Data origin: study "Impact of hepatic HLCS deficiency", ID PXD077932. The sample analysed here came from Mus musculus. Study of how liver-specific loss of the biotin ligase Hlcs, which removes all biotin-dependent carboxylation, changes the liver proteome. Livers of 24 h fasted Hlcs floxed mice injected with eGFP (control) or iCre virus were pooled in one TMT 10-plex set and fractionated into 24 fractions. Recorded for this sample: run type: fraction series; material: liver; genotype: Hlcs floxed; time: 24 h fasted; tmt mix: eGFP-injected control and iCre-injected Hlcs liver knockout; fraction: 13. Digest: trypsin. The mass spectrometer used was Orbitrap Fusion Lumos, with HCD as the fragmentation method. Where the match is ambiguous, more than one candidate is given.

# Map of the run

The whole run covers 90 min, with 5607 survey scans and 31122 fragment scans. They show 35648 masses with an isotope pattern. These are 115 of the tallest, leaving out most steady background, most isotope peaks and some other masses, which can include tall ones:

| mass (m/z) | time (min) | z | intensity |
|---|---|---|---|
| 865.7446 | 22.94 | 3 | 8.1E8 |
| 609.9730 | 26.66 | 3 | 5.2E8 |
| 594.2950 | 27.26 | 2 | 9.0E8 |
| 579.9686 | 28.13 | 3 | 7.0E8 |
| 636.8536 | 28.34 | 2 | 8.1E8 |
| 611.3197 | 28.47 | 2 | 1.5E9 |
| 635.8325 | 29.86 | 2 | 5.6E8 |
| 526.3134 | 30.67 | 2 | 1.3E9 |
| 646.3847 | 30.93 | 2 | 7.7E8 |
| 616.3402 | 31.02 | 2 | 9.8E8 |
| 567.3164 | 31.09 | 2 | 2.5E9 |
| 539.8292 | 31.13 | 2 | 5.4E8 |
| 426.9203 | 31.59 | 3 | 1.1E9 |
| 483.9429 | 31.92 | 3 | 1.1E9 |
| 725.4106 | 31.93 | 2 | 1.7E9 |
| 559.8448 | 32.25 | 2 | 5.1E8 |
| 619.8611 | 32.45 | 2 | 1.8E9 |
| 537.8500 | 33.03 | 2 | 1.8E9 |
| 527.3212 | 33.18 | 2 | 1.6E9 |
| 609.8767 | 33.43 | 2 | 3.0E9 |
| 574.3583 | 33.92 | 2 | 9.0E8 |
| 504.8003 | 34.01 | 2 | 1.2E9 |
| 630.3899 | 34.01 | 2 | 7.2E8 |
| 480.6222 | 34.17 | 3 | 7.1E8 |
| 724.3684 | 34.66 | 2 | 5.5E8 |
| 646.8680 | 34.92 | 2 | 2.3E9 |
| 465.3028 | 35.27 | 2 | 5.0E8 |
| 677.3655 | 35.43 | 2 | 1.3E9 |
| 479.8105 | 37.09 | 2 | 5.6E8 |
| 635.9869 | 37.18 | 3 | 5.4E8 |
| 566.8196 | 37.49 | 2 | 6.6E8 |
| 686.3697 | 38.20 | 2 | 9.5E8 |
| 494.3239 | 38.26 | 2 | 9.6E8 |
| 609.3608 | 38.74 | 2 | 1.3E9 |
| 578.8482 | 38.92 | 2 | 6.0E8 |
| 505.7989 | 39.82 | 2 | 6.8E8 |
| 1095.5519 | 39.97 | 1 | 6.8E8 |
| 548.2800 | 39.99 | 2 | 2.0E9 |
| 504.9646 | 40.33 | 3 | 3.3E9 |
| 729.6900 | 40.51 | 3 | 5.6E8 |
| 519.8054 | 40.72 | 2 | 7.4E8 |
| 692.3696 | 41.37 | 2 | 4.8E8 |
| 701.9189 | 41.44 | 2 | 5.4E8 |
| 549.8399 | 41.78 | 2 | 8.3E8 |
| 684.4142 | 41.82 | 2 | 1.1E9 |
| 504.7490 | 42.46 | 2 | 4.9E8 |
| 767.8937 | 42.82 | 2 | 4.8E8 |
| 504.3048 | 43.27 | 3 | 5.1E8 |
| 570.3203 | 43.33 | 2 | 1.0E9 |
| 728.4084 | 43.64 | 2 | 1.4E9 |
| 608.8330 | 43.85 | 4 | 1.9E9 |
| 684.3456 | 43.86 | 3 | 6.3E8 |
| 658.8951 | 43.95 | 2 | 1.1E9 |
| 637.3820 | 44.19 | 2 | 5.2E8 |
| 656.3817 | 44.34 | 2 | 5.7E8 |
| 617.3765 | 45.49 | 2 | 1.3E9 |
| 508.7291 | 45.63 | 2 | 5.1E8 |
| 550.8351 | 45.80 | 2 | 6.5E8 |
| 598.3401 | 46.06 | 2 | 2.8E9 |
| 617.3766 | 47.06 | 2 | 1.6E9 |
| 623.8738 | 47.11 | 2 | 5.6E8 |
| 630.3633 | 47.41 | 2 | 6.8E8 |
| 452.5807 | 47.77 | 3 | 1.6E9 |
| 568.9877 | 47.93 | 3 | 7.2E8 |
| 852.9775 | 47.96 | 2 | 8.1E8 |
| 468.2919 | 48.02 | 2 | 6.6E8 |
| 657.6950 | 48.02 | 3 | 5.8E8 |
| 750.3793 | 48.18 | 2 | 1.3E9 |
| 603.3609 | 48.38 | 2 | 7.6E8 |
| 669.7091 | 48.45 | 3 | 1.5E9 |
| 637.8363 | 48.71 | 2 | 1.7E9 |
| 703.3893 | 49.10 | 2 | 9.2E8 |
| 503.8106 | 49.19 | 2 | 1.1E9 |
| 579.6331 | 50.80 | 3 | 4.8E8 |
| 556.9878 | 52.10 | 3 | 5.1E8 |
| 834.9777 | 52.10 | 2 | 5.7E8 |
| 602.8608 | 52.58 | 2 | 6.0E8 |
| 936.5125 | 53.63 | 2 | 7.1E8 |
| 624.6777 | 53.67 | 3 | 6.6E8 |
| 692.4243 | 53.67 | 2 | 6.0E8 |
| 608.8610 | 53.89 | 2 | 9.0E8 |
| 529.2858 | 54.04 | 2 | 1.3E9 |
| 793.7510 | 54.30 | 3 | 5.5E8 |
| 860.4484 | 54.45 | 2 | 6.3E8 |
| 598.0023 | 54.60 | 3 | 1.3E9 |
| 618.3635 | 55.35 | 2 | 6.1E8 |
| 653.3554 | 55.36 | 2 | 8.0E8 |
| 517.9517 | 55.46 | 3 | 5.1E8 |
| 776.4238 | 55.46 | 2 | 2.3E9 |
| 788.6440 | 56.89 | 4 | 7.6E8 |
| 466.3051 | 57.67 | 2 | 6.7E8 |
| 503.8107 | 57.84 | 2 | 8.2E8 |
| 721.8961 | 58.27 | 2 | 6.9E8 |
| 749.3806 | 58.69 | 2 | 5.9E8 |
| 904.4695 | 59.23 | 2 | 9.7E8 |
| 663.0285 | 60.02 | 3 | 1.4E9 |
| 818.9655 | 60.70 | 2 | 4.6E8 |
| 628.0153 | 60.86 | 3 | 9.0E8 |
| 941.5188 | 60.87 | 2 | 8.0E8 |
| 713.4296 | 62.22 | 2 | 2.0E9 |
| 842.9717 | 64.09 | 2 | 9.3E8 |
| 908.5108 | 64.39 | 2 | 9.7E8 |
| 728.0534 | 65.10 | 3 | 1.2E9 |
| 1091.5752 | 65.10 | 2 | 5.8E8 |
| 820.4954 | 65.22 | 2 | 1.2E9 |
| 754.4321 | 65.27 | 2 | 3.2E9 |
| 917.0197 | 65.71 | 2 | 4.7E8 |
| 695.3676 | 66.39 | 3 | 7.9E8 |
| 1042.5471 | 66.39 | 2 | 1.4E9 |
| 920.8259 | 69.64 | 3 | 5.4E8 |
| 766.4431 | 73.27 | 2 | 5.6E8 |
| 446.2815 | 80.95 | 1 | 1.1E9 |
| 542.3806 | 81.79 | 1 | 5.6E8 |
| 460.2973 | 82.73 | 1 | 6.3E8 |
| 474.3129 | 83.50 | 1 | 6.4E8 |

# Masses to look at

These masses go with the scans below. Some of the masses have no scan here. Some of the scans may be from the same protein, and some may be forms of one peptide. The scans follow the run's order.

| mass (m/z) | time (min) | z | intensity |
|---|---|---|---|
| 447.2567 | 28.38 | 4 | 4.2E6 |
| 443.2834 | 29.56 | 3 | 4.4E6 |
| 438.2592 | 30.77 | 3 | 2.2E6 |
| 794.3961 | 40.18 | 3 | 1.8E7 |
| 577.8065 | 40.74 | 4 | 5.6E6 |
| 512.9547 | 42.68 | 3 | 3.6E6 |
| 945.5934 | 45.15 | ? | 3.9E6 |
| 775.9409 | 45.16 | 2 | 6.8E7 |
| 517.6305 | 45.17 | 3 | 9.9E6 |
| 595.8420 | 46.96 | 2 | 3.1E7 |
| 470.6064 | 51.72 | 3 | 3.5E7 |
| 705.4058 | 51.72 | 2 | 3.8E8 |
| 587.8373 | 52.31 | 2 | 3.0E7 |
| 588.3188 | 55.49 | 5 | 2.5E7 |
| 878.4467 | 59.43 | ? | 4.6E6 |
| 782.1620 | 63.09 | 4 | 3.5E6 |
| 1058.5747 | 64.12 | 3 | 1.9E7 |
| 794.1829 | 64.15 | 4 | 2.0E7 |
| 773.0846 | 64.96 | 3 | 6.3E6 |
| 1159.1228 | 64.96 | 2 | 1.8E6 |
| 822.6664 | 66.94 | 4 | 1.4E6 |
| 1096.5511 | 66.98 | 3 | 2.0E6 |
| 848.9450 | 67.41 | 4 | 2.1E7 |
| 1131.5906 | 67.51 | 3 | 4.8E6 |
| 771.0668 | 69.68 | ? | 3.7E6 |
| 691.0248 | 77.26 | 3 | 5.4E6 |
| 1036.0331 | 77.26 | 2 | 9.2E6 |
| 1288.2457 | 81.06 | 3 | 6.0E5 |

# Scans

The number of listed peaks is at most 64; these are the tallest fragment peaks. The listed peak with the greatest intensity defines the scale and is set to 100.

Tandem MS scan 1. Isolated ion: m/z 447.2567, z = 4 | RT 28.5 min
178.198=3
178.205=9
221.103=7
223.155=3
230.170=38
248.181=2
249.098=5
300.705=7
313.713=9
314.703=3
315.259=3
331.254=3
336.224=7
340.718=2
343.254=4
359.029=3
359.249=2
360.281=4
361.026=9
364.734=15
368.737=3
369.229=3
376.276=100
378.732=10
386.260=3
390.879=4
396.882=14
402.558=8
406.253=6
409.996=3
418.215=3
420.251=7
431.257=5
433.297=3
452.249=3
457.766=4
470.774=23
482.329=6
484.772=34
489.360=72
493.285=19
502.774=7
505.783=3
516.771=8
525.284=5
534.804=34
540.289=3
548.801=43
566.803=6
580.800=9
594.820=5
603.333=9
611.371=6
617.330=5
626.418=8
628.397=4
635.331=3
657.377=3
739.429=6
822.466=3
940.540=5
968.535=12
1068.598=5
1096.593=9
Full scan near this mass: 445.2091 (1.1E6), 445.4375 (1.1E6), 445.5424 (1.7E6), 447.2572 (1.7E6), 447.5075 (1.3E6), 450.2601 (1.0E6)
First choice: [TMT6plex]-LREQM[Oxidation]EQHLK[TMT6plex] (very strong)
Fragment matches:
376.276  y1
489.360  y2
626.418  y3
313.713  y3^2
343.254  b1
628.397  b3
314.703  b3^2
378.732  b4^2
452.249  b5^2
516.771  b6^2
580.800  b7^2
359.249  y1-17
369.229  y4-17^2
635.331  y8-18^2
482.329  b2-17
611.371  b3-17
739.429  b4-17
968.535  b6-64
1096.593  b7-64
315.259  a1
431.257  parent-64^4
230.170  intact tag

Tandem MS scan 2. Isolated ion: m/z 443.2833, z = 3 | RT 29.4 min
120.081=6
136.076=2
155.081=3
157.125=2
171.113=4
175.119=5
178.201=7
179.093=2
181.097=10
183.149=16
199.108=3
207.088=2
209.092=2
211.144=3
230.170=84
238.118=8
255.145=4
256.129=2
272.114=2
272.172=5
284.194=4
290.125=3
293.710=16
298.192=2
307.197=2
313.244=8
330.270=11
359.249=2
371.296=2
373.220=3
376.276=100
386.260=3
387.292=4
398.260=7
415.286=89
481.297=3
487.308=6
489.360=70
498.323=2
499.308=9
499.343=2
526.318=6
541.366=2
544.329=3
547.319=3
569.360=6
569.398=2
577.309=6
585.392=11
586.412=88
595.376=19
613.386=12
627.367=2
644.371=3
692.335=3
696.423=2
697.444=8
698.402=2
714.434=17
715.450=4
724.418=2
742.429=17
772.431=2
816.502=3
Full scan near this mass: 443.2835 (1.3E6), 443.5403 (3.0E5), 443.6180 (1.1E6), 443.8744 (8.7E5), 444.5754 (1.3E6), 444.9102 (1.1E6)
First choice: [TMT6plex]-AGLAAEPLK[TMT6plex] (moderate); or [TMT6plex]-AGLAEAPLK[TMT6plex] (very weak)
Fragment matches under the best match:
376.276  y1
489.360  y2
586.412  y3
293.710  y3^2
715.450  y4
613.386  b5
742.429  b6
359.249  y1-17
697.444  y4-18
595.376  b5-18
724.418  b6-18
585.392  a5
714.434  a6
171.113  internal-GL
183.149  internal-PL-28
211.144  internal-PL
230.170  intact tag

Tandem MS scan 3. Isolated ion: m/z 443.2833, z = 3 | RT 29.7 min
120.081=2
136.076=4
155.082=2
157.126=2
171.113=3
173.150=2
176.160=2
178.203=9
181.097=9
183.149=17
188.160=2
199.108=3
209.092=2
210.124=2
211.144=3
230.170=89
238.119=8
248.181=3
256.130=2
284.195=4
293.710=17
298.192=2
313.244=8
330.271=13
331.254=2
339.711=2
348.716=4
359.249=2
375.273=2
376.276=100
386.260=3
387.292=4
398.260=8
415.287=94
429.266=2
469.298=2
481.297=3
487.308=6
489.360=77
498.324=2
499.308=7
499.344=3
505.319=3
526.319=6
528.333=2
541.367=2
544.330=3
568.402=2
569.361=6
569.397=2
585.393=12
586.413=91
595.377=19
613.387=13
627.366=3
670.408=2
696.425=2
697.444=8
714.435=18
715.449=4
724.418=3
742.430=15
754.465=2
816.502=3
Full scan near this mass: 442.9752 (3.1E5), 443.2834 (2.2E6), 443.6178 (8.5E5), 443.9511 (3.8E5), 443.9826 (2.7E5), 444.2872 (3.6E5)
First choice: [TMT6plex]-AGLAAEPLK[TMT6plex] (weak); or [TMT6plex]-AGLAEAPLK[TMT6plex] (very weak)
Fragment matches under the best match:
376.276  y1
489.360  y2
586.413  y3
293.710  y3^2
715.449  y4
429.266  y6^2
613.387  b5
742.430  b6
359.249  y1-17
568.402  y3-18
697.444  y4-18
505.319  y8-18^2
595.377  b5-18
724.418  b6-18
585.393  a5
714.435  a6
171.113  internal-GL
183.149  internal-PL-28
211.144  internal-PL
230.170  intact tag

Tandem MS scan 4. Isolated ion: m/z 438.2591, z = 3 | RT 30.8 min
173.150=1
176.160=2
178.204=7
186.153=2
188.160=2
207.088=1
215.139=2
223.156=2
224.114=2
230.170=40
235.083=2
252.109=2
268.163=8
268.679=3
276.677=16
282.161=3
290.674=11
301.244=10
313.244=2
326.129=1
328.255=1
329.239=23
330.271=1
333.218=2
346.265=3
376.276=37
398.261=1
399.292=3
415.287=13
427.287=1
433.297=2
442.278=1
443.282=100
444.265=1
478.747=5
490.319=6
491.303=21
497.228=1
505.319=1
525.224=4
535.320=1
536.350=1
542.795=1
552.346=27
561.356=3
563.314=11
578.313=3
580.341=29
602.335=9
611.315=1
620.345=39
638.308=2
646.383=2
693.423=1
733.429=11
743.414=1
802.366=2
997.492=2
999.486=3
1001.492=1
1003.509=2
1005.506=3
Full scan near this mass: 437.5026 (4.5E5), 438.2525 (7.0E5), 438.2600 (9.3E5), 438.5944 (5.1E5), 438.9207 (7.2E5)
First choice: [TMT6plex]-VNHLEDK[TMT6plex] (very strong)
Fragment matches:
376.276  y1
491.303  y2
620.345  y3
733.429  y4
329.239  b1
443.282  b2
580.341  b3
290.674  b3^2
693.423  b4
602.335  y3-18
563.314  b3-17
282.161  b3-17^2
301.244  a1
415.287  a2
552.346  a3
224.114  internal-NH-28
252.109  internal-NH
230.170  intact tag

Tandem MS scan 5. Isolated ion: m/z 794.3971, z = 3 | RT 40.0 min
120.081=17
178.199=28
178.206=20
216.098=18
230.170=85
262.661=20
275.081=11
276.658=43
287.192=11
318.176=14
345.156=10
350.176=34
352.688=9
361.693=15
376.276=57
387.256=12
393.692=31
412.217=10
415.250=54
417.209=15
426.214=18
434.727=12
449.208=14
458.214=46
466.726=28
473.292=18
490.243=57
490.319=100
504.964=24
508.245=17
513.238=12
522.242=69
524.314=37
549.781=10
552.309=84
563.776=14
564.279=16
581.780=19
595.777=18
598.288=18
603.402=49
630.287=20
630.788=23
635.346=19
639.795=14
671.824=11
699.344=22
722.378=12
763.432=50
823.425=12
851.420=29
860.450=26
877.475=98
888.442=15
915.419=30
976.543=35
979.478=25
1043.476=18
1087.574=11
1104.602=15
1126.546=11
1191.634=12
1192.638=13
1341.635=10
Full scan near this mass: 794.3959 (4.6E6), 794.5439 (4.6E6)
First choice: [TMT6plex]-GQHM[Oxidation]SEQFSQVNC[Carbamidomethyl]LNK[TMT6plex] (very strong)
Fragment matches:
376.276  y1
490.319  y2
603.402  y3
763.432  y4
877.475  y5
976.543  y6
1104.602  y7
1191.634  y8
287.192  b1
415.250  b2
552.309  b3
276.658  b3^2
699.344  b4
350.176  b4^2
393.692  b5^2
915.419  b6
458.214  b6^2
1043.476  b7
522.242  b7^2
595.777  b8^2
473.292  y2-17
860.450  y5-17
1087.574  y7-17
635.346  b4-64
722.378  b5-64
851.420  b6-64
449.208  b6-18^2
979.478  b7-64
513.238  b7-18^2
1126.546  b8-64
630.287  b9-18^2
1341.635  b10-64
387.256  a2
524.314  a3
216.098  internal-SQ
275.081  internal-NC[Carbamidomethyl]
120.081  imm F
230.170  intact tag
630.788  b9-18^2 13C
1192.638  y8 13C

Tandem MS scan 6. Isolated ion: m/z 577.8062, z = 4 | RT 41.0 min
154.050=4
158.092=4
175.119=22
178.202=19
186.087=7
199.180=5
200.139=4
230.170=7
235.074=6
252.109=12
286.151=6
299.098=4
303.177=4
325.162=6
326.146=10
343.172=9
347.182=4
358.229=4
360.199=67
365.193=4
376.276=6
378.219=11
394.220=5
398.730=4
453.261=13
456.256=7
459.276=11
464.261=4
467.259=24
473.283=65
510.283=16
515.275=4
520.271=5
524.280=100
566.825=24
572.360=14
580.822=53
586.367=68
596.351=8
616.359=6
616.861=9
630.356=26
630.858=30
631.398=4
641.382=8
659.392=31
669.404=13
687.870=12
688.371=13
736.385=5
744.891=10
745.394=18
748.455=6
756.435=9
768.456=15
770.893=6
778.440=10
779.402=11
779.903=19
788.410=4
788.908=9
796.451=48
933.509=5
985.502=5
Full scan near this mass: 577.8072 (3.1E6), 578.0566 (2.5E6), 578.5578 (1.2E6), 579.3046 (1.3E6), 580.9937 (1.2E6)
First choice: [TMT6plex]-GATLSHHNIVN[Deamidated]NSM[Oxidation]LIGQR (strong); or [TMT6plex]-GATLSHHNIVNN[Deamidated]SM[Oxidation]LIGQR (very weak)
Fragment matches under the best match:
175.119  y1
303.177  y2
360.199  y3
473.283  y4
586.367  y5
358.229  b2
459.276  b3
572.360  b4
659.392  b5
796.451  b6
398.730  b6^2
933.509  b7
467.259  b7^2
524.280  b8^2
580.822  b9^2
630.356  b10^2
687.870  b11^2
744.891  b12^2
788.410  b13^2
158.092  y1-17
286.151  y2-17
343.172  y3-17
456.256  y4-17
669.404  y6-64
756.435  y7-64
985.502  y9-64
641.382  b5-18
778.440  b6-18
515.275  b8-18^2
736.385  b12-17^2
779.402  b13-18^2
631.398  a5
768.456  a6
186.087  internal-GQ
235.074  internal-SM[Oxidation]
252.109  internal-HN
365.193  internal-HNI
464.261  internal-HNIV
230.170  intact tag
630.858  b10^2 13C
688.371  b11^2 13C
745.394  b12^2 13C
779.903  b13-18^2 13C

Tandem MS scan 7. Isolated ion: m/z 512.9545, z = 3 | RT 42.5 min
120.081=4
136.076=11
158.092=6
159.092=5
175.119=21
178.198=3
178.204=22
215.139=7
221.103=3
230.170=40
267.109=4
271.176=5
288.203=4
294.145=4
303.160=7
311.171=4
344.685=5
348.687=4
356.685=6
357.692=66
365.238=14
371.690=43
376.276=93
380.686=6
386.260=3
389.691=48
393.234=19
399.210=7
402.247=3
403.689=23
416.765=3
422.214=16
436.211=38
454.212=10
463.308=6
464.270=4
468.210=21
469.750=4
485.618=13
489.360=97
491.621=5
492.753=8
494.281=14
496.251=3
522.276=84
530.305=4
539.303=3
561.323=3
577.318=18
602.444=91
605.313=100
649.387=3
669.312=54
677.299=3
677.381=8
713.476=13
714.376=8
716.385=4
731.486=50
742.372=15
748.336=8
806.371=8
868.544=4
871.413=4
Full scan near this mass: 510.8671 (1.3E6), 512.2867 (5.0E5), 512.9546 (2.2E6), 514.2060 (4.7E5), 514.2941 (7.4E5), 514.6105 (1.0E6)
First choice: [TMT6plex]-YEM[Oxidation]HELLK[TMT6plex] (very strong)
Fragment matches:
376.276  y1
489.360  y2
602.444  y3
731.486  y4
868.544  y5
393.234  b1
522.276  b2
669.312  b3
806.371  b4
403.689  b4^2
468.210  b5^2
713.476  y4-18
605.313  b3-64
742.372  b4-64
871.413  b5-64
365.238  a1
494.281  a2
491.621  parent-64^3
267.109  internal-HE
136.076  imm Y
230.170  intact tag

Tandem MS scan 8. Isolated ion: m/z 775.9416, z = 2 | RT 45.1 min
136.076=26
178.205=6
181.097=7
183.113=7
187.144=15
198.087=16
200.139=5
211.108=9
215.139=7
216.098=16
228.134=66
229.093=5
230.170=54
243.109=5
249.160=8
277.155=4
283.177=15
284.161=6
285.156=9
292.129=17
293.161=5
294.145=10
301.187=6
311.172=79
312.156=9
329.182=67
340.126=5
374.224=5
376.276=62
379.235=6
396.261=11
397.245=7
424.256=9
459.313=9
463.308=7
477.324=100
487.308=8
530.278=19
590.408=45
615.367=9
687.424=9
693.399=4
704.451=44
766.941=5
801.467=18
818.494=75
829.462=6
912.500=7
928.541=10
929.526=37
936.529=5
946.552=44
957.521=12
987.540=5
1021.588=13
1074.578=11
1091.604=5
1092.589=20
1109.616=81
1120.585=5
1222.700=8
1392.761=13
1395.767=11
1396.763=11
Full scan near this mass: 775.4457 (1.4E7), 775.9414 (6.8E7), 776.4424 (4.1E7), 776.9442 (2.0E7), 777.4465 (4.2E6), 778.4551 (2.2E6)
First choice: LNTIYQNNLTK[TMT6plex] (very strong)
Fragment matches:
376.276  y1
477.324  y2
590.408  y3
704.451  y4
818.494  y5
946.552  y6
1109.616  y7
1222.700  y8
228.134  b2
329.182  b3
459.313  y2-18
687.424  y4-17
801.467  y5-17
928.541  y6-18
929.526  y6-17
1091.604  y7-18
1092.589  y7-17
211.108  b2-17
311.172  b3-18
312.156  b3-17
424.256  b4-18
200.139  a2
301.187  a3
766.941  parent-18^2
187.144  internal-TI-28
198.087  internal-NT-18
215.139  internal-TI
216.098  internal-NT
229.093  internal-NN
243.109  internal-QN
249.160  internal-IY-28
277.155  internal-IY
292.129  internal-YQ
136.076  imm Y
230.170  intact tag

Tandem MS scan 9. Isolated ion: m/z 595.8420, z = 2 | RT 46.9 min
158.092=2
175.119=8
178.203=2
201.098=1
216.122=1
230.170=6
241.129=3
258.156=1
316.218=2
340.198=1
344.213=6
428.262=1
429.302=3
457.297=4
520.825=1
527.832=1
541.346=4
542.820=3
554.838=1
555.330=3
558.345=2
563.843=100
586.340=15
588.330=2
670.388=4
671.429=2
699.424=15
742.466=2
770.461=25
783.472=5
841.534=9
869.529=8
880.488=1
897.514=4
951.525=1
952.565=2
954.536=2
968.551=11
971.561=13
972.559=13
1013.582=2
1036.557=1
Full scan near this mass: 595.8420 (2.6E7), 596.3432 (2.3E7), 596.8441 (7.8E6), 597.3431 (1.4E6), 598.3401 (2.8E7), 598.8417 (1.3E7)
First choice: [TMT6plex]-NIELAVM[Oxidation]R (very strong)
Fragment matches:
175.119  y1
344.213  b1
457.297  b2
586.340  b3
699.424  b4
770.461  b5
869.529  b6
158.092  y1-17
258.156  y2-64
428.262  y4-64
541.346  y5-64
670.388  y6-64
783.472  y7-64
952.565  b7-64
316.218  a1
429.302  a2
558.345  a3
671.429  a4
742.466  a5
841.534  a6
563.843  parent-64^2
230.170  intact tag

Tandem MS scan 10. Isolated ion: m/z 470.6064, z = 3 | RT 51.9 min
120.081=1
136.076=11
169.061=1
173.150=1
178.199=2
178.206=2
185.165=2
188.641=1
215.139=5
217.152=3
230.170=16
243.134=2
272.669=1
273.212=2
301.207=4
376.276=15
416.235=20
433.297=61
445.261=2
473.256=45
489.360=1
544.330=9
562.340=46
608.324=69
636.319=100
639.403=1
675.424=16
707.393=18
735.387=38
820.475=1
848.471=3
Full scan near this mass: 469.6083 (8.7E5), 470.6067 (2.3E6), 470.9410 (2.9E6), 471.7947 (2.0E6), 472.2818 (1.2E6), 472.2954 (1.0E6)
First choice: [TMT6plex]-ADGYVLEGK[TMT6plex] (very strong)
Fragment matches:
376.276  y1
188.641  y1^2
433.297  y2
217.152  y2^2
562.340  y3
675.424  y4
301.207  b1
416.235  b2
473.256  b3
636.319  b4
735.387  b5
848.471  b6
544.330  y3-18
272.669  y3-18^2
273.212  a1
445.261  a3
608.324  a4
707.393  a5
820.475  a6
215.139  internal-LE-28
243.134  internal-LE
136.076  imm Y
230.170  intact tag

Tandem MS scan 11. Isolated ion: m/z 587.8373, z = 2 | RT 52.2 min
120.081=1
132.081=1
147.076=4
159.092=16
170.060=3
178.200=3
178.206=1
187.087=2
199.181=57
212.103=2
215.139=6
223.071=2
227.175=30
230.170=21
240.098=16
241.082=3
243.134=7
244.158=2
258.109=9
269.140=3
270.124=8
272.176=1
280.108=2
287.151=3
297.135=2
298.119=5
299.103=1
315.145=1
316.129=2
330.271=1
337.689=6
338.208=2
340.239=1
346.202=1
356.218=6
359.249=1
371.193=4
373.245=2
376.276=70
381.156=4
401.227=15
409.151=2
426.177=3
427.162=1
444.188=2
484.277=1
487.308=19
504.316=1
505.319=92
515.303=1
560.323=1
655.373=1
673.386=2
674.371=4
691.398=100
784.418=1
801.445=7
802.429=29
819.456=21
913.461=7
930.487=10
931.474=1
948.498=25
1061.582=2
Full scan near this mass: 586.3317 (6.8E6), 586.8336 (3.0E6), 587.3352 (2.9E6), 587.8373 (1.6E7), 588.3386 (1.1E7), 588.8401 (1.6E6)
First choice: LLEQWEK[TMT6plex] (very strong)
Fragment matches:
376.276  y1
505.319  y2
691.398  y3
819.456  y4
948.498  y5
1061.582  y6
227.175  b2
356.218  b3
484.277  b4
359.249  y1-17
487.308  y2-18
673.386  y3-18
674.371  y3-17
801.445  y4-18
802.429  y4-17
401.227  y4-18^2
930.487  y5-18
931.474  y5-17
338.208  b3-18
199.181  a2
215.139  internal-LE-28
240.098  internal-EQ-18
243.134  internal-LE
258.109  internal-EQ
287.151  internal-QW-28
298.119  internal-WE-18
315.145  internal-QW
316.129  internal-WE
371.193  internal-LEQ
426.177  internal-EQW-18
444.188  internal-EQW
159.092  imm W
230.170  intact tag

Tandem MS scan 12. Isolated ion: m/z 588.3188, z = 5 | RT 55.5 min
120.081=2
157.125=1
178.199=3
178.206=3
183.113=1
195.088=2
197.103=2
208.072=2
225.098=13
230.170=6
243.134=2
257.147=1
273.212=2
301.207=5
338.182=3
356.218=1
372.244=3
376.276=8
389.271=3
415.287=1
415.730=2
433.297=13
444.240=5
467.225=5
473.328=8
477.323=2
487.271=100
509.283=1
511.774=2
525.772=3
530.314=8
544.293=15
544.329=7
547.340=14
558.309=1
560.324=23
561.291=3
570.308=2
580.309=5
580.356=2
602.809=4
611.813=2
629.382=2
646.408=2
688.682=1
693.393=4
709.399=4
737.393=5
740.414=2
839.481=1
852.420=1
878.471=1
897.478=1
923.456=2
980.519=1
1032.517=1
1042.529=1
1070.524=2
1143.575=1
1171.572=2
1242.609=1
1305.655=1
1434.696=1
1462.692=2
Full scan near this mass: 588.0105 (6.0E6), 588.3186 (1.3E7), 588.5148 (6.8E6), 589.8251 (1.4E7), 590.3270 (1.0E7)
First choice: SHIEIIHGYATFADGPRPTVEVNGK[TMT6plex] (strong)
Fragment matches:
376.276  y1
433.297  y2
547.340  y3
646.408  y4
225.098  b2
338.182  b3
467.225  b4
580.309  b5
693.393  b6
415.730  b7^2
444.240  b8^2
525.772  b9^2
561.291  b10^2
611.813  b11^2
1032.517  b19^2
688.682  b19^3
415.287  y2-18
530.314  y3-17
629.382  y4-17
740.414  y12-18^2
602.809  b11-18^2
197.103  a2
356.218  internal-IEI
120.081  imm F
230.170  intact tag

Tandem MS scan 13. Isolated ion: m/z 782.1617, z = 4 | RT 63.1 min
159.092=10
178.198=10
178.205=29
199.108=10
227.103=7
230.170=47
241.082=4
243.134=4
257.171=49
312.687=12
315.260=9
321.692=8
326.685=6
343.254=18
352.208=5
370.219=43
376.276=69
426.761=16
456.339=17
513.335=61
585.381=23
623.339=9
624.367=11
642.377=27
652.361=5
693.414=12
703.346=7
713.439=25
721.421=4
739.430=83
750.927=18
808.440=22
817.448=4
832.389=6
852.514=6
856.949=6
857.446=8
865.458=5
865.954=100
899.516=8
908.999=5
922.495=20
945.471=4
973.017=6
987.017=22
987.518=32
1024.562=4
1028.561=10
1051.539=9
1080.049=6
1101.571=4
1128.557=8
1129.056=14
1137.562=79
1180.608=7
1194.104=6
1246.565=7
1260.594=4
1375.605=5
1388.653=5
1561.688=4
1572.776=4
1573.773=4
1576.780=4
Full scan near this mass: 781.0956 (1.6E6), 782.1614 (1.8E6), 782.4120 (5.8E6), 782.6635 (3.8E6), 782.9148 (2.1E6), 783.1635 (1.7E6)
First choice: [TMT6plex]-LLEQWEK[TMT6plex]DDDIEEGDLPEHK[TMT6plex] (very strong)
Fragment matches:
376.276  y1
513.335  y2
257.171  y2^2
642.377  y3
321.692  y3^2
739.430  y4
370.219  y4^2
852.514  y5
426.761  y5^2
1024.562  y7
343.254  b1
456.339  b2
585.381  b3
713.439  b4
899.516  b5
1028.561  b6
693.414  b7^2
750.927  b8^2
808.440  b9^2
865.954  b10^2
922.495  b11^2
987.017  b12^2
1051.539  b13^2
1080.049  b14^2
1137.562  b15^2
1194.104  b16^2
624.367  y3-18
312.687  y3-18^2
721.421  y4-18
856.949  b10-18^2
857.446  b10-17^2
1128.557  b15-18^2
1129.056  b15-17^2
315.260  a1
199.108  internal-PE-28
227.103  internal-PE
243.134  internal-LE
703.346  internal-K[TMT6plex]DDD
159.092  imm W
230.170  intact tag
987.518  b12^2 13C

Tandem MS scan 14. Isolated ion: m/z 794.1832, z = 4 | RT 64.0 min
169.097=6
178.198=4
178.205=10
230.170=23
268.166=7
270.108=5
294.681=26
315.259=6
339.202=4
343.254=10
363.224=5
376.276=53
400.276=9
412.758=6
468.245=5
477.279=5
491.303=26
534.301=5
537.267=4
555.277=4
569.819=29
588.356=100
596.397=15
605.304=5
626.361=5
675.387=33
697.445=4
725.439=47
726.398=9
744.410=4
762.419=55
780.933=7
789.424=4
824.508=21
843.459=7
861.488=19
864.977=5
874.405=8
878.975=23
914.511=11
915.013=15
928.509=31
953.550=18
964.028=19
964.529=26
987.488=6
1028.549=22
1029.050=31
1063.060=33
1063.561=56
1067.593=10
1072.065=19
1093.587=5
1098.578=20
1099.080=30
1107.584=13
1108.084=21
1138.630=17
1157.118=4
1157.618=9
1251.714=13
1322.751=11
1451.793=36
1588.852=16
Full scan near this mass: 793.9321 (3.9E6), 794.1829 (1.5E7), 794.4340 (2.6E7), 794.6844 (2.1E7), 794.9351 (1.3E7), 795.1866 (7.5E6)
First choice: [TMT6plex]-IGPVEVENALAEHPAVAESAVVSSPDK[TMT6plex] (very strong)
Fragment matches:
376.276  y1
491.303  y2
588.356  y3
294.681  y3^2
675.387  y4
762.419  y5
861.488  y6
343.254  b1
400.276  b2
596.397  b4
725.439  b5
824.508  b6
953.550  b7
1067.593  b8
1138.630  b9
1251.714  b10
1322.751  b11
1451.793  b12
1588.852  b13
843.459  b14^2
878.975  b15^2
928.509  b16^2
964.028  b17^2
1028.549  b18^2
1072.065  b19^2
1107.584  b20^2
1157.118  b21^2
744.410  y5-18
1063.060  b19-18^2
1063.561  b19-17^2
1098.578  b20-18^2
1099.080  b20-17^2
315.259  a1
697.445  a5
169.097  internal-PA
268.166  internal-PAV
339.202  internal-PAVA
468.245  internal-PAVAE
555.277  internal-PAVAES
230.170  intact tag
964.529  b17^2 13C
1029.050  b18^2 13C
1108.084  b20^2 13C
1157.618  b21^2 13C

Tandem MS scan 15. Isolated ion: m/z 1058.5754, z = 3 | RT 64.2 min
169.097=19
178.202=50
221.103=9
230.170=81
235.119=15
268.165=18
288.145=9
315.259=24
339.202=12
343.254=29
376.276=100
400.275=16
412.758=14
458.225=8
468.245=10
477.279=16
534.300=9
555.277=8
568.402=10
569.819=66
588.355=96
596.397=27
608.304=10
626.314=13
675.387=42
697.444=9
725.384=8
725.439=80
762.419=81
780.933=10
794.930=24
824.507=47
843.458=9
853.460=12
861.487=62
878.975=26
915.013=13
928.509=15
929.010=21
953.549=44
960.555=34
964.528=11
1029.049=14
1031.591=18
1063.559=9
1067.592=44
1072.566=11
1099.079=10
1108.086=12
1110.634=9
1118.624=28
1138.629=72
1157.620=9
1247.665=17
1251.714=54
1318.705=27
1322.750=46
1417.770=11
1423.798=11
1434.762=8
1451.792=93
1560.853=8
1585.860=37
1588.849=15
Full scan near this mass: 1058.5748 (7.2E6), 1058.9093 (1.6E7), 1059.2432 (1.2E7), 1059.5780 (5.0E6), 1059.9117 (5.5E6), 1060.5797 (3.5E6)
Same neutral mass as scan 14, at another charge and at about the same time. Recurring here: that scan's b14^2, b15^2, b16^2, y1, y3, y4, y5 and y6.
First choice: [TMT6plex]-IGPVEVENALAEHPAVAESAVVSSPDK[TMT6plex] (very strong)
Fragment matches:
376.276  y1
588.355  y3
675.387  y4
762.419  y5
861.487  y6
960.555  y7
1031.591  y8
1118.624  y9
1247.665  y10
1318.705  y11
1417.770  y12
1585.860  y14
343.254  b1
400.275  b2
596.397  b4
725.439  b5
824.507  b6
953.549  b7
1067.592  b8
1138.629  b9
1251.714  b10
1322.750  b11
1451.792  b12
1588.849  b13
794.930  b13^2
843.458  b14^2
878.975  b15^2
928.509  b16^2
1434.762  b12-17
1063.559  b19-17^2
1099.079  b20-17^2
315.259  a1
568.402  a4
697.444  a5
1110.634  a9
1423.798  a12
1560.853  a13
169.097  internal-PA
235.119  internal-HP
268.165  internal-PAV
339.202  internal-PAVA
468.245  internal-PAVAE
555.277  internal-PAVAES
230.170  intact tag
929.010  b16^2 13C

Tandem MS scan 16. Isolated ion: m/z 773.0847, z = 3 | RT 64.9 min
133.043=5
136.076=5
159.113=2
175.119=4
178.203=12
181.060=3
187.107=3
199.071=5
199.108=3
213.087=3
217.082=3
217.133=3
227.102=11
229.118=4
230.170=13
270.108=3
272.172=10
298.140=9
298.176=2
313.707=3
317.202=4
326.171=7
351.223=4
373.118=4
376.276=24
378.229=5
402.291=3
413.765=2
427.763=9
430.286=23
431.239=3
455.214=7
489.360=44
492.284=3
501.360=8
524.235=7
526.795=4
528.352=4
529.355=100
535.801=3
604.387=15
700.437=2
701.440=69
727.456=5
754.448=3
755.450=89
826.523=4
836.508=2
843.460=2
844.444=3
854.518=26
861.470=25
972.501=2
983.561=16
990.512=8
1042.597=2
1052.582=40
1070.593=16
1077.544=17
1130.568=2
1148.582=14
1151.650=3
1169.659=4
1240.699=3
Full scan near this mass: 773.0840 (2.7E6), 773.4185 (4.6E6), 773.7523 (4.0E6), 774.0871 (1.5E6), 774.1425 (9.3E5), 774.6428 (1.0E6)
First choice: [TMT6plex]-SLVPEVESVASEC[Carbamidomethyl]PDLK[TMT6plex] (very strong)
Fragment matches:
376.276  y1
489.360  y2
604.387  y3
701.440  y4
351.223  y4^2
861.470  y5
431.239  y5^2
990.512  y6
1077.544  y7
1148.582  y8
317.202  b1
430.286  b2
529.355  b3
755.450  b5
854.518  b6
983.561  b7
1070.593  b8
1169.659  b9
1240.699  b10
843.460  y5-18
844.444  y5-17
972.501  y6-18
1130.568  y8-18
836.508  b6-18
1052.582  b8-18
1151.650  b9-18
402.291  a2
501.360  a3
727.456  a5
826.523  a6
1042.597  a8
159.113  internal-SV-28
187.107  internal-SV
199.071  internal-ES-18
199.108  internal-PE-28
213.087  internal-PD
217.082  internal-ES
227.102  internal-PE
229.118  internal-EV
326.171  internal-VPE
373.118  internal-C[Carbamidomethyl]PD
455.214  internal-PEVE
133.043  imm C(cam)
230.170  intact tag

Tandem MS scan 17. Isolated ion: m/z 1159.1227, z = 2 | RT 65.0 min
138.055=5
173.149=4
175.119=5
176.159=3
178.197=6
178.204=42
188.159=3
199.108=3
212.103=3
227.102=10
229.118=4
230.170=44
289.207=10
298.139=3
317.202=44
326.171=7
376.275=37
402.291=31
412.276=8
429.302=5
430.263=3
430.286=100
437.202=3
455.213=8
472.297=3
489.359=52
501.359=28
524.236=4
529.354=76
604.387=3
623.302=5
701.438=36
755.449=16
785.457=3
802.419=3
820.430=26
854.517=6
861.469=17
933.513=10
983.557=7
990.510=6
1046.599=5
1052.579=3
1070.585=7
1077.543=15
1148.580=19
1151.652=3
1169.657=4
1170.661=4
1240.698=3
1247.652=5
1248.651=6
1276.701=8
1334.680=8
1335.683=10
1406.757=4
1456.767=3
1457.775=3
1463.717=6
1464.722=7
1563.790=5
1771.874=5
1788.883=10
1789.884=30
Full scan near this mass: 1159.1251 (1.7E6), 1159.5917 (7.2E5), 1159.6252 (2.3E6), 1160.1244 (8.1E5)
Same neutral mass as scan 16, in a different charge state and at about the same time. The peaks in common include that scan's y1, y2, y3, y4, y5, y6, y7 and y8.
First choice: [TMT6plex]-SLVPEVESVASEC[Carbamidomethyl]PDLK[TMT6plex] (very strong)
Fragment matches:
376.275  y1
489.359  y2
604.387  y3
701.438  y4
861.469  y5
990.510  y6
1077.543  y7
1148.580  y8
1247.652  y9
1334.680  y10
1463.717  y11
1788.883  y14
317.202  b1
430.286  b2
529.354  b3
755.449  b5
854.517  b6
983.557  b7
1070.585  b8
1169.657  b9
1240.698  b10
1456.767  b12
1771.874  y14-17
412.276  b2-18
1052.579  b8-18
1151.652  b9-18
289.207  a1
402.291  a2
501.359  a3
199.108  internal-PE-28
227.102  internal-PE
229.118  internal-EV
326.171  internal-VPE
455.213  internal-PEVE
230.170  intact tag
1170.661  b9 13C
1248.651  y9 13C
1335.683  y10 13C
1457.775  b12 13C
1464.722  y11 13C

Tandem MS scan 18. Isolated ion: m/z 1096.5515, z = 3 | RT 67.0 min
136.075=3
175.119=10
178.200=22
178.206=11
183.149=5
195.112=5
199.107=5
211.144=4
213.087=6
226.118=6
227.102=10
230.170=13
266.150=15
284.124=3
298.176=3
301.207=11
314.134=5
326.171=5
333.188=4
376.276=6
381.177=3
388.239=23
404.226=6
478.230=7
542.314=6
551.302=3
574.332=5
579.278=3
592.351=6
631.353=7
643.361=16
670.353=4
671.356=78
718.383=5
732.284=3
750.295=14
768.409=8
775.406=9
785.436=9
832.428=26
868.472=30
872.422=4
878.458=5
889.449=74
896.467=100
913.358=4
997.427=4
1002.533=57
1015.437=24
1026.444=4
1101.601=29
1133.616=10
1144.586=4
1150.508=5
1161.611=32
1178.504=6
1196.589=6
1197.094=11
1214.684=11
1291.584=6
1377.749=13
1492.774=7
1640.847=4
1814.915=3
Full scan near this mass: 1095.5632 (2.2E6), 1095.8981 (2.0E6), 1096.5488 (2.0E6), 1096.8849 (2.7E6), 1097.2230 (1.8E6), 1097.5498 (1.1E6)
First choice: [TMT6plex]-ASPGEPQPPAPDTSSFDYLVIGGGSGGLASAR (very strong)
Fragment matches:
175.119  y1
333.188  y3
404.226  y4
574.332  y6
631.353  y7
718.383  y8
775.406  y9
832.428  y10
889.449  y11
1002.533  y12
1101.601  y13
551.302  y13^2
1214.684  y14
1377.749  y15
1492.774  y16
1196.589  y25^2
301.207  b1
388.239  b2
542.314  b4
671.356  b5
768.409  b6
896.467  b7
1161.611  b10
872.422  y11-17
878.458  b7-18
1144.586  b10-17
643.361  a5
868.472  a7
1133.616  a10
195.112  internal-PP
199.107  internal-EP-28
213.087  internal-PD
226.118  internal-PQ
227.102  internal-EP
266.150  internal-PPA
284.124  internal-PGE
314.134  internal-PDT
381.177  internal-PGEP
478.230  internal-PPAPD
579.278  internal-PPAPDT
136.075  imm Y
230.170  intact tag
1197.094  y25^2 13C

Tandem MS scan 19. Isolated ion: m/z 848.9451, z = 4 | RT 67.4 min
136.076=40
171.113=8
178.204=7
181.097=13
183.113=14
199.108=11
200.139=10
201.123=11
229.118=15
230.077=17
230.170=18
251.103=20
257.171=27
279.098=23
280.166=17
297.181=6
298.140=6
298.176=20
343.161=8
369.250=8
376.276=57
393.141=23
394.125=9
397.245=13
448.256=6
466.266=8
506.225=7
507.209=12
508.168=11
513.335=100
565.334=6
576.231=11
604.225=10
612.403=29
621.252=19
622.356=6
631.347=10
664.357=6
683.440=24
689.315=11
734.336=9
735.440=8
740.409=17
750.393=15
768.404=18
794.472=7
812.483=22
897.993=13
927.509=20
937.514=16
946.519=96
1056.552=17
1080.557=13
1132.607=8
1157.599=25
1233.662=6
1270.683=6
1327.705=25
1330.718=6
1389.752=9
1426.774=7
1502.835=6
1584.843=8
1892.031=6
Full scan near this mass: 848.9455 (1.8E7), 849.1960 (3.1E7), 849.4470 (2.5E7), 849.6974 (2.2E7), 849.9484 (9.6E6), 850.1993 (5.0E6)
First choice: LDYDNIPTVVFSHPPIGTVGLTEDEAVHK[TMT6plex] (very strong)
Fragment matches:
376.276  y1
513.335  y2
257.171  y2^2
612.403  y3
683.440  y4
812.483  y5
927.509  y6
1056.552  y7
1157.599  y8
1270.683  y9
1327.705  y10
664.357  y10^2
1426.774  y11
1584.843  y13
897.993  y15^2
1892.031  y16
946.519  y16^2
631.347  y16^3
229.118  b2
507.209  b4
621.252  b5
734.336  b6
794.472  y5-18
937.514  y16-18^2
604.225  b5-17
201.123  a2
171.113  internal-IG
181.097  internal-PT-18
199.108  internal-PT
230.077  internal-DN
251.103  internal-DY-28
279.098  internal-DY
280.166  internal-PTV-18
298.176  internal-PTV
343.161  internal-DNI
393.141  internal-YDN
394.125  internal-DYD
397.245  internal-PTVV
466.266  internal-PPIGT
506.225  internal-YDNI
508.168  internal-DYDN
565.334  internal-PPIGTV
136.076  imm Y
230.170  intact tag

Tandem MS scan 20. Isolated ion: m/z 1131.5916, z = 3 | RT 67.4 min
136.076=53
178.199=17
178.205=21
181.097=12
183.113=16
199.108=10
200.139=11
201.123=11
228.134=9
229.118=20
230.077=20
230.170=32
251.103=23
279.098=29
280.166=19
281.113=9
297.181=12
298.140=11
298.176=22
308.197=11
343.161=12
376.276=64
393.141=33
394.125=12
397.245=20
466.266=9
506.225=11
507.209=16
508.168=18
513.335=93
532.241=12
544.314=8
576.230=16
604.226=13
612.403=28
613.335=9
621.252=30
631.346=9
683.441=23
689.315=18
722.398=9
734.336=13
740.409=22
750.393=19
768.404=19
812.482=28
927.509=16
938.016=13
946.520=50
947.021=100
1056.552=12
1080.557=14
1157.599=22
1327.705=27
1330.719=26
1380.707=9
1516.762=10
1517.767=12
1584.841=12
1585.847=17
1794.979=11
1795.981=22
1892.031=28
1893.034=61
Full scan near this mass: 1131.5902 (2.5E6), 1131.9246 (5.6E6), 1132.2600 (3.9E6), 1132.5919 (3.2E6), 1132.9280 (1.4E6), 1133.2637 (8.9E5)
Same neutral mass as scan 19, at another charge and at about the same time. Recurring here: scan 19's y5, y6, y7, y8, y10, y13, y16 and y16^2.
First choice: LDYDNIPTVVFSHPPIGTVGLTEDEAVHK[TMT6plex] (very strong)
Fragment matches:
376.276  y1
513.335  y2
612.403  y3
683.441  y4
812.482  y5
927.509  y6
1056.552  y7
1157.599  y8
1327.705  y10
1584.841  y13
1794.979  y15
1892.031  y16
946.520  y16^2
229.118  b2
507.209  b4
621.252  b5
734.336  b6
604.226  b5-17
201.123  a2
181.097  internal-PT-18
199.108  internal-PT
200.139  internal-NI-28
228.134  internal-NI
230.077  internal-DN
251.103  internal-DY-28
279.098  internal-DY
280.166  internal-PTV-18
298.176  internal-PTV
308.197  internal-PPI
343.161  internal-DNI
393.141  internal-YDN
394.125  internal-DYD
397.245  internal-PTVV
466.266  internal-PPIGT
506.225  internal-YDNI
508.168  internal-DYDN
544.314  internal-PTVVF
631.346  internal-PTVVFS
136.076  imm Y
230.170  intact tag
947.021  y16^2 13C
1585.847  y13 13C
1795.981  y15 13C
1893.034  y16 13C

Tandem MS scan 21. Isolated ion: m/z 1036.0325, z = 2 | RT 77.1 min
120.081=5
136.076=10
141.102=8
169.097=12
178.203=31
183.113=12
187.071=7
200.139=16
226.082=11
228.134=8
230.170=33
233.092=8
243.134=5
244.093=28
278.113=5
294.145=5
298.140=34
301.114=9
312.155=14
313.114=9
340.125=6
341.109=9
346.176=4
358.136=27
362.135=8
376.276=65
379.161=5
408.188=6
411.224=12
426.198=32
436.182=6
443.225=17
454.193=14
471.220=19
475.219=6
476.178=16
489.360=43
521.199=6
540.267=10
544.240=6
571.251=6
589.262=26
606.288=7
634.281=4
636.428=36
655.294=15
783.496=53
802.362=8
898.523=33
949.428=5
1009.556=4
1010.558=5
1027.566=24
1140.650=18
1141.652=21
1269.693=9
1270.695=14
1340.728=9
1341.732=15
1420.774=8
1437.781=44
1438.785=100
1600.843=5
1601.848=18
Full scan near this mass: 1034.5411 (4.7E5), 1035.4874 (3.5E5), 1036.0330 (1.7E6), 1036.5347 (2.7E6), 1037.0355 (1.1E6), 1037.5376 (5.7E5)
First choice: GGENIYPAELEDFFLK[TMT6plex] (very strong)
Fragment matches:
376.276  y1
489.360  y2
636.428  y3
783.496  y4
898.523  y5
1027.566  y6
1140.650  y7
1269.693  y8
1340.728  y9
1437.781  y10
1600.843  y11
244.093  b3
358.136  b4
471.220  b5
634.281  b6
1009.556  y6-18
226.082  b3-18
340.125  b4-18
341.109  b4-17
454.193  b5-17
443.225  a5
606.288  a6
141.102  internal-PA-28
169.097  internal-PA
187.071  internal-GE
200.139  internal-NI-28
228.134  internal-NI
243.134  internal-EL
298.140  internal-PAE
301.114  internal-GEN
411.224  internal-PAEL
540.267  internal-PAELE
655.294  internal-PAELED
120.081  imm F
136.076  imm Y
230.170  intact tag
1010.558  y6-18 13C
1141.652  y7 13C

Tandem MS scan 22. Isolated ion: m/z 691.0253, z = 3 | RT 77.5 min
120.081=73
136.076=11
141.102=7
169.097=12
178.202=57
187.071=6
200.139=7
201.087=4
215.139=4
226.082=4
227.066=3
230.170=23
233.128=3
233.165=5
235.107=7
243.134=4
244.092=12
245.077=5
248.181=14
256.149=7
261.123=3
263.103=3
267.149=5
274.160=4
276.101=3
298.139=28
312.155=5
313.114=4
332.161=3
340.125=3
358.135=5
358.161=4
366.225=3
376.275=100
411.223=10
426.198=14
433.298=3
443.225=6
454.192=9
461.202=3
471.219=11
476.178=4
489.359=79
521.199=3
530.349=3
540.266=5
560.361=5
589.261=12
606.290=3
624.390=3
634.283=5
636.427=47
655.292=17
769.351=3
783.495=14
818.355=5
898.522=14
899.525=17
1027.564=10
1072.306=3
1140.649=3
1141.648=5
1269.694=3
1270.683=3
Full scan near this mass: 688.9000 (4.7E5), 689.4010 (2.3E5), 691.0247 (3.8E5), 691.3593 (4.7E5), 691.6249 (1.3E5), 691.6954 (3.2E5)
The same neutral mass as scan 21, in a different charge state and at about the same time. Shared peaks include scan 21's y1, y2, y3, y4, y5, y6, y7 and y8.
First choice: GGENIYPAELEDFFLK[TMT6plex] (very strong)
Fragment matches:
376.275  y1
489.359  y2
636.427  y3
783.495  y4
898.522  y5
1027.564  y6
1140.649  y7
1269.694  y8
244.092  b3
358.135  b4
471.219  b5
634.283  b6
226.082  b3-18
340.125  b4-18
454.192  b5-17
443.225  a5
606.290  a6
141.102  internal-PA-28
169.097  internal-PA
187.071  internal-GE
201.087  internal-AE
215.139  internal-EL-28
227.066  internal-ED-18
233.128  internal-YP-28
235.107  internal-DF-28
243.134  internal-EL
245.077  internal-ED
261.123  internal-YP
263.103  internal-DF
298.139  internal-PAE
332.161  internal-YPA
358.161  internal-LED
411.223  internal-PAEL
461.202  internal-YPAE
540.266  internal-PAELE
655.292  internal-PAELED
120.081  imm F
136.076  imm Y
230.170  intact tag

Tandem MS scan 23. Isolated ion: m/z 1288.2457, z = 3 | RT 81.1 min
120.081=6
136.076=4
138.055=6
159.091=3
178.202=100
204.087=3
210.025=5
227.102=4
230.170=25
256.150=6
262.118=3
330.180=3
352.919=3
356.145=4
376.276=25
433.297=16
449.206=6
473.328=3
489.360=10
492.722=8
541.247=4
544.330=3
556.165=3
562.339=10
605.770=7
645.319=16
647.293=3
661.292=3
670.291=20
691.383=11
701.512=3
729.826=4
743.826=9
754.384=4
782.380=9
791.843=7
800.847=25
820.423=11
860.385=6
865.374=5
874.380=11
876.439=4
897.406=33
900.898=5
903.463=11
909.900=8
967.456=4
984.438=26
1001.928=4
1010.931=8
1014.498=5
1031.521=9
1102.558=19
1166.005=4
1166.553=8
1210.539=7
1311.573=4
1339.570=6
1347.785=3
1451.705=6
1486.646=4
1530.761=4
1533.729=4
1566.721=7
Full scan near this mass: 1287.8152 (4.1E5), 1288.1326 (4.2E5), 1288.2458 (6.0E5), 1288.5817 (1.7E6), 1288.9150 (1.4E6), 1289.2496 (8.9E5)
First choice: [TMT6plex]-WNDHDSPEEFNFASDVLDYWAQM[Oxidation]EEEGK[TMT6plex] (very strong)
Fragment matches:
376.276  y1
433.297  y2
562.339  y3
691.383  y4
820.423  y5
967.456  y6
1166.553  y8
645.319  b3
782.380  b4
897.406  b5
449.206  b5^2
984.438  b6
492.722  b6^2
541.247  b7^2
1210.539  b8
605.770  b8^2
1339.570  b9
670.291  b9^2
1486.646  b10
743.826  b10^2
800.847  b11^2
874.380  b12^2
909.900  b13^2
1010.931  b15^2
544.330  y3-18
903.463  y6-64
1031.521  y7-64
1102.558  y8-64
1451.705  y10-64
1566.721  y11-64
661.292  b9-18^2
791.843  b11-18^2
865.374  b12-18^2
900.898  b13-18^2
1001.928  b15-18^2
1166.005  b18-17^2
754.384  a4
1311.573  a9
227.102  internal-PE
262.118  internal-FN
356.145  internal-PEE
120.081  imm F
136.076  imm Y
159.091  imm W
230.170  intact tag

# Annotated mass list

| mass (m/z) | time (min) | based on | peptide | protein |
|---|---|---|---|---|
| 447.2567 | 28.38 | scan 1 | [TMT6plex]-LREQM[Oxidation]EQHLK[TMT6plex] | Acsf2 |
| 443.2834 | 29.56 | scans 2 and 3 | [TMT6plex]-AGLAAEPLK[TMT6plex] (uncertain) | - |
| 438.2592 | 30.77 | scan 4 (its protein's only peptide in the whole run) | [TMT6plex]-VNHLEDK[TMT6plex] | Prmt7 (rests on one peptide) |
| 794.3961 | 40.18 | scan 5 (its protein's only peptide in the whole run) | [TMT6plex]-GQHM[Oxidation]SEQFSQVNC[Carbamidomethyl]LNK[TMT6plex] | Gstt2 (rests on one peptide) |
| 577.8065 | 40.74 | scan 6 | [TMT6plex]-GATLSHHNIVN[Deamidated]NSM[Oxidation]LIGQR (site uncertain) | Acsf2 |
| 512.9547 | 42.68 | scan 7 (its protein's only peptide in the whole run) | [TMT6plex]-YEM[Oxidation]HELLK[TMT6plex] | Serpina10 (rests on one peptide) |
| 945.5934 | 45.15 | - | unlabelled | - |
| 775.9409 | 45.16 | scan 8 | LNTIYQNNLTK[TMT6plex] | Gsr |
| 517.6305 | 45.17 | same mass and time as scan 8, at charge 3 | LNTIYQNNLTK[TMT6plex] | Gsr |
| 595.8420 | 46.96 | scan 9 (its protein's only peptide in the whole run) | [TMT6plex]-NIELAVM[Oxidation]R | Psma7 (rests on one peptide) |
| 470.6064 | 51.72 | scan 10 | [TMT6plex]-ADGYVLEGK[TMT6plex] | Rps8 |
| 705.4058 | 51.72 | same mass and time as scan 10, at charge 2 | [TMT6plex]-ADGYVLEGK[TMT6plex] | Rps8 |
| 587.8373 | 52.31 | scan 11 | LLEQWEK[TMT6plex] | Mesd (or a close relative) |
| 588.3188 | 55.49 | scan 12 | SHIEIIHGYATFADGPRPTVEVNGK[TMT6plex] | Gsr |
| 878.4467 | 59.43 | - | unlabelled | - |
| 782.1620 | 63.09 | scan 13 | [TMT6plex]-LLEQWEK[TMT6plex]DDDIEEGDLPEHK[TMT6plex] | Mesd |
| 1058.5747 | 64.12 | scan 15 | [TMT6plex]-IGPVEVENALAEHPAVAESAVVSSPDK[TMT6plex] | Acsm1 |
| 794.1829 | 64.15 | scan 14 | [TMT6plex]-IGPVEVENALAEHPAVAESAVVSSPDK[TMT6plex] | Acsm1 |
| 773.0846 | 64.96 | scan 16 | [TMT6plex]-SLVPEVESVASEC[Carbamidomethyl]PDLK[TMT6plex] | Acsm1 |
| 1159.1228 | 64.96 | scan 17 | [TMT6plex]-SLVPEVESVASEC[Carbamidomethyl]PDLK[TMT6plex] | Acsm1 |
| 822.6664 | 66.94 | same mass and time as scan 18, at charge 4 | [TMT6plex]-ASPGEPQPPAPDTSSFDYLVIGGGSGGLASAR | Gsr |
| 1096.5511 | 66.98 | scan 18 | [TMT6plex]-ASPGEPQPPAPDTSSFDYLVIGGGSGGLASAR | Gsr |
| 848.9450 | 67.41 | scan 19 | LDYDNIPTVVFSHPPIGTVGLTEDEAVHK[TMT6plex] | Gsr |
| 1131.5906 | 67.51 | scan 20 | LDYDNIPTVVFSHPPIGTVGLTEDEAVHK[TMT6plex] | Gsr |
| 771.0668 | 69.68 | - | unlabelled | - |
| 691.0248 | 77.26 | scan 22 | GGENIYPAELEDFFLK[TMT6plex] | Acsf2 |
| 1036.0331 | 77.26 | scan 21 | GGENIYPAELEDFFLK[TMT6plex] | Acsf2 |
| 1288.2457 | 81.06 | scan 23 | [TMT6plex]-WNDHDSPEEFNFASDVLDYWAQM[Oxidation]EEEGK[TMT6plex] | Acsm1 |

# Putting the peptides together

- Scans 1, 6, 21 and 22: 3 peptides of Medium-chain acyl-CoA ligase ACSF2, mitochondrial (Acsf2, Q8VCW8). These scans cover residues 272-290, 516-531 and 605-614 of its 615 residues.
- Scans 8, 12, 18, 19 and 20: 4 peptides of Glutathione reductase, mitochondrial (Gsr, P47791). These scans cover residues 28-59, 132-167 and 384-412 of its 500 residues.
- Scans 11 and 13: 2 peptides of LRP chaperone MESD (Mesd, Q9ERE7). These scans cover residues 57-76 of its 224 residues. 1 of the peptides could also come from a close relative.
- Scans 14, 15, 16, 17 and 23: 3 peptides of Acyl-coenzyme A synthetase ACSM1, mitochondrial (Acsm1, Q91VA0). These scans cover residues 36-63, 163-179 and 475-501 of its 573 residues.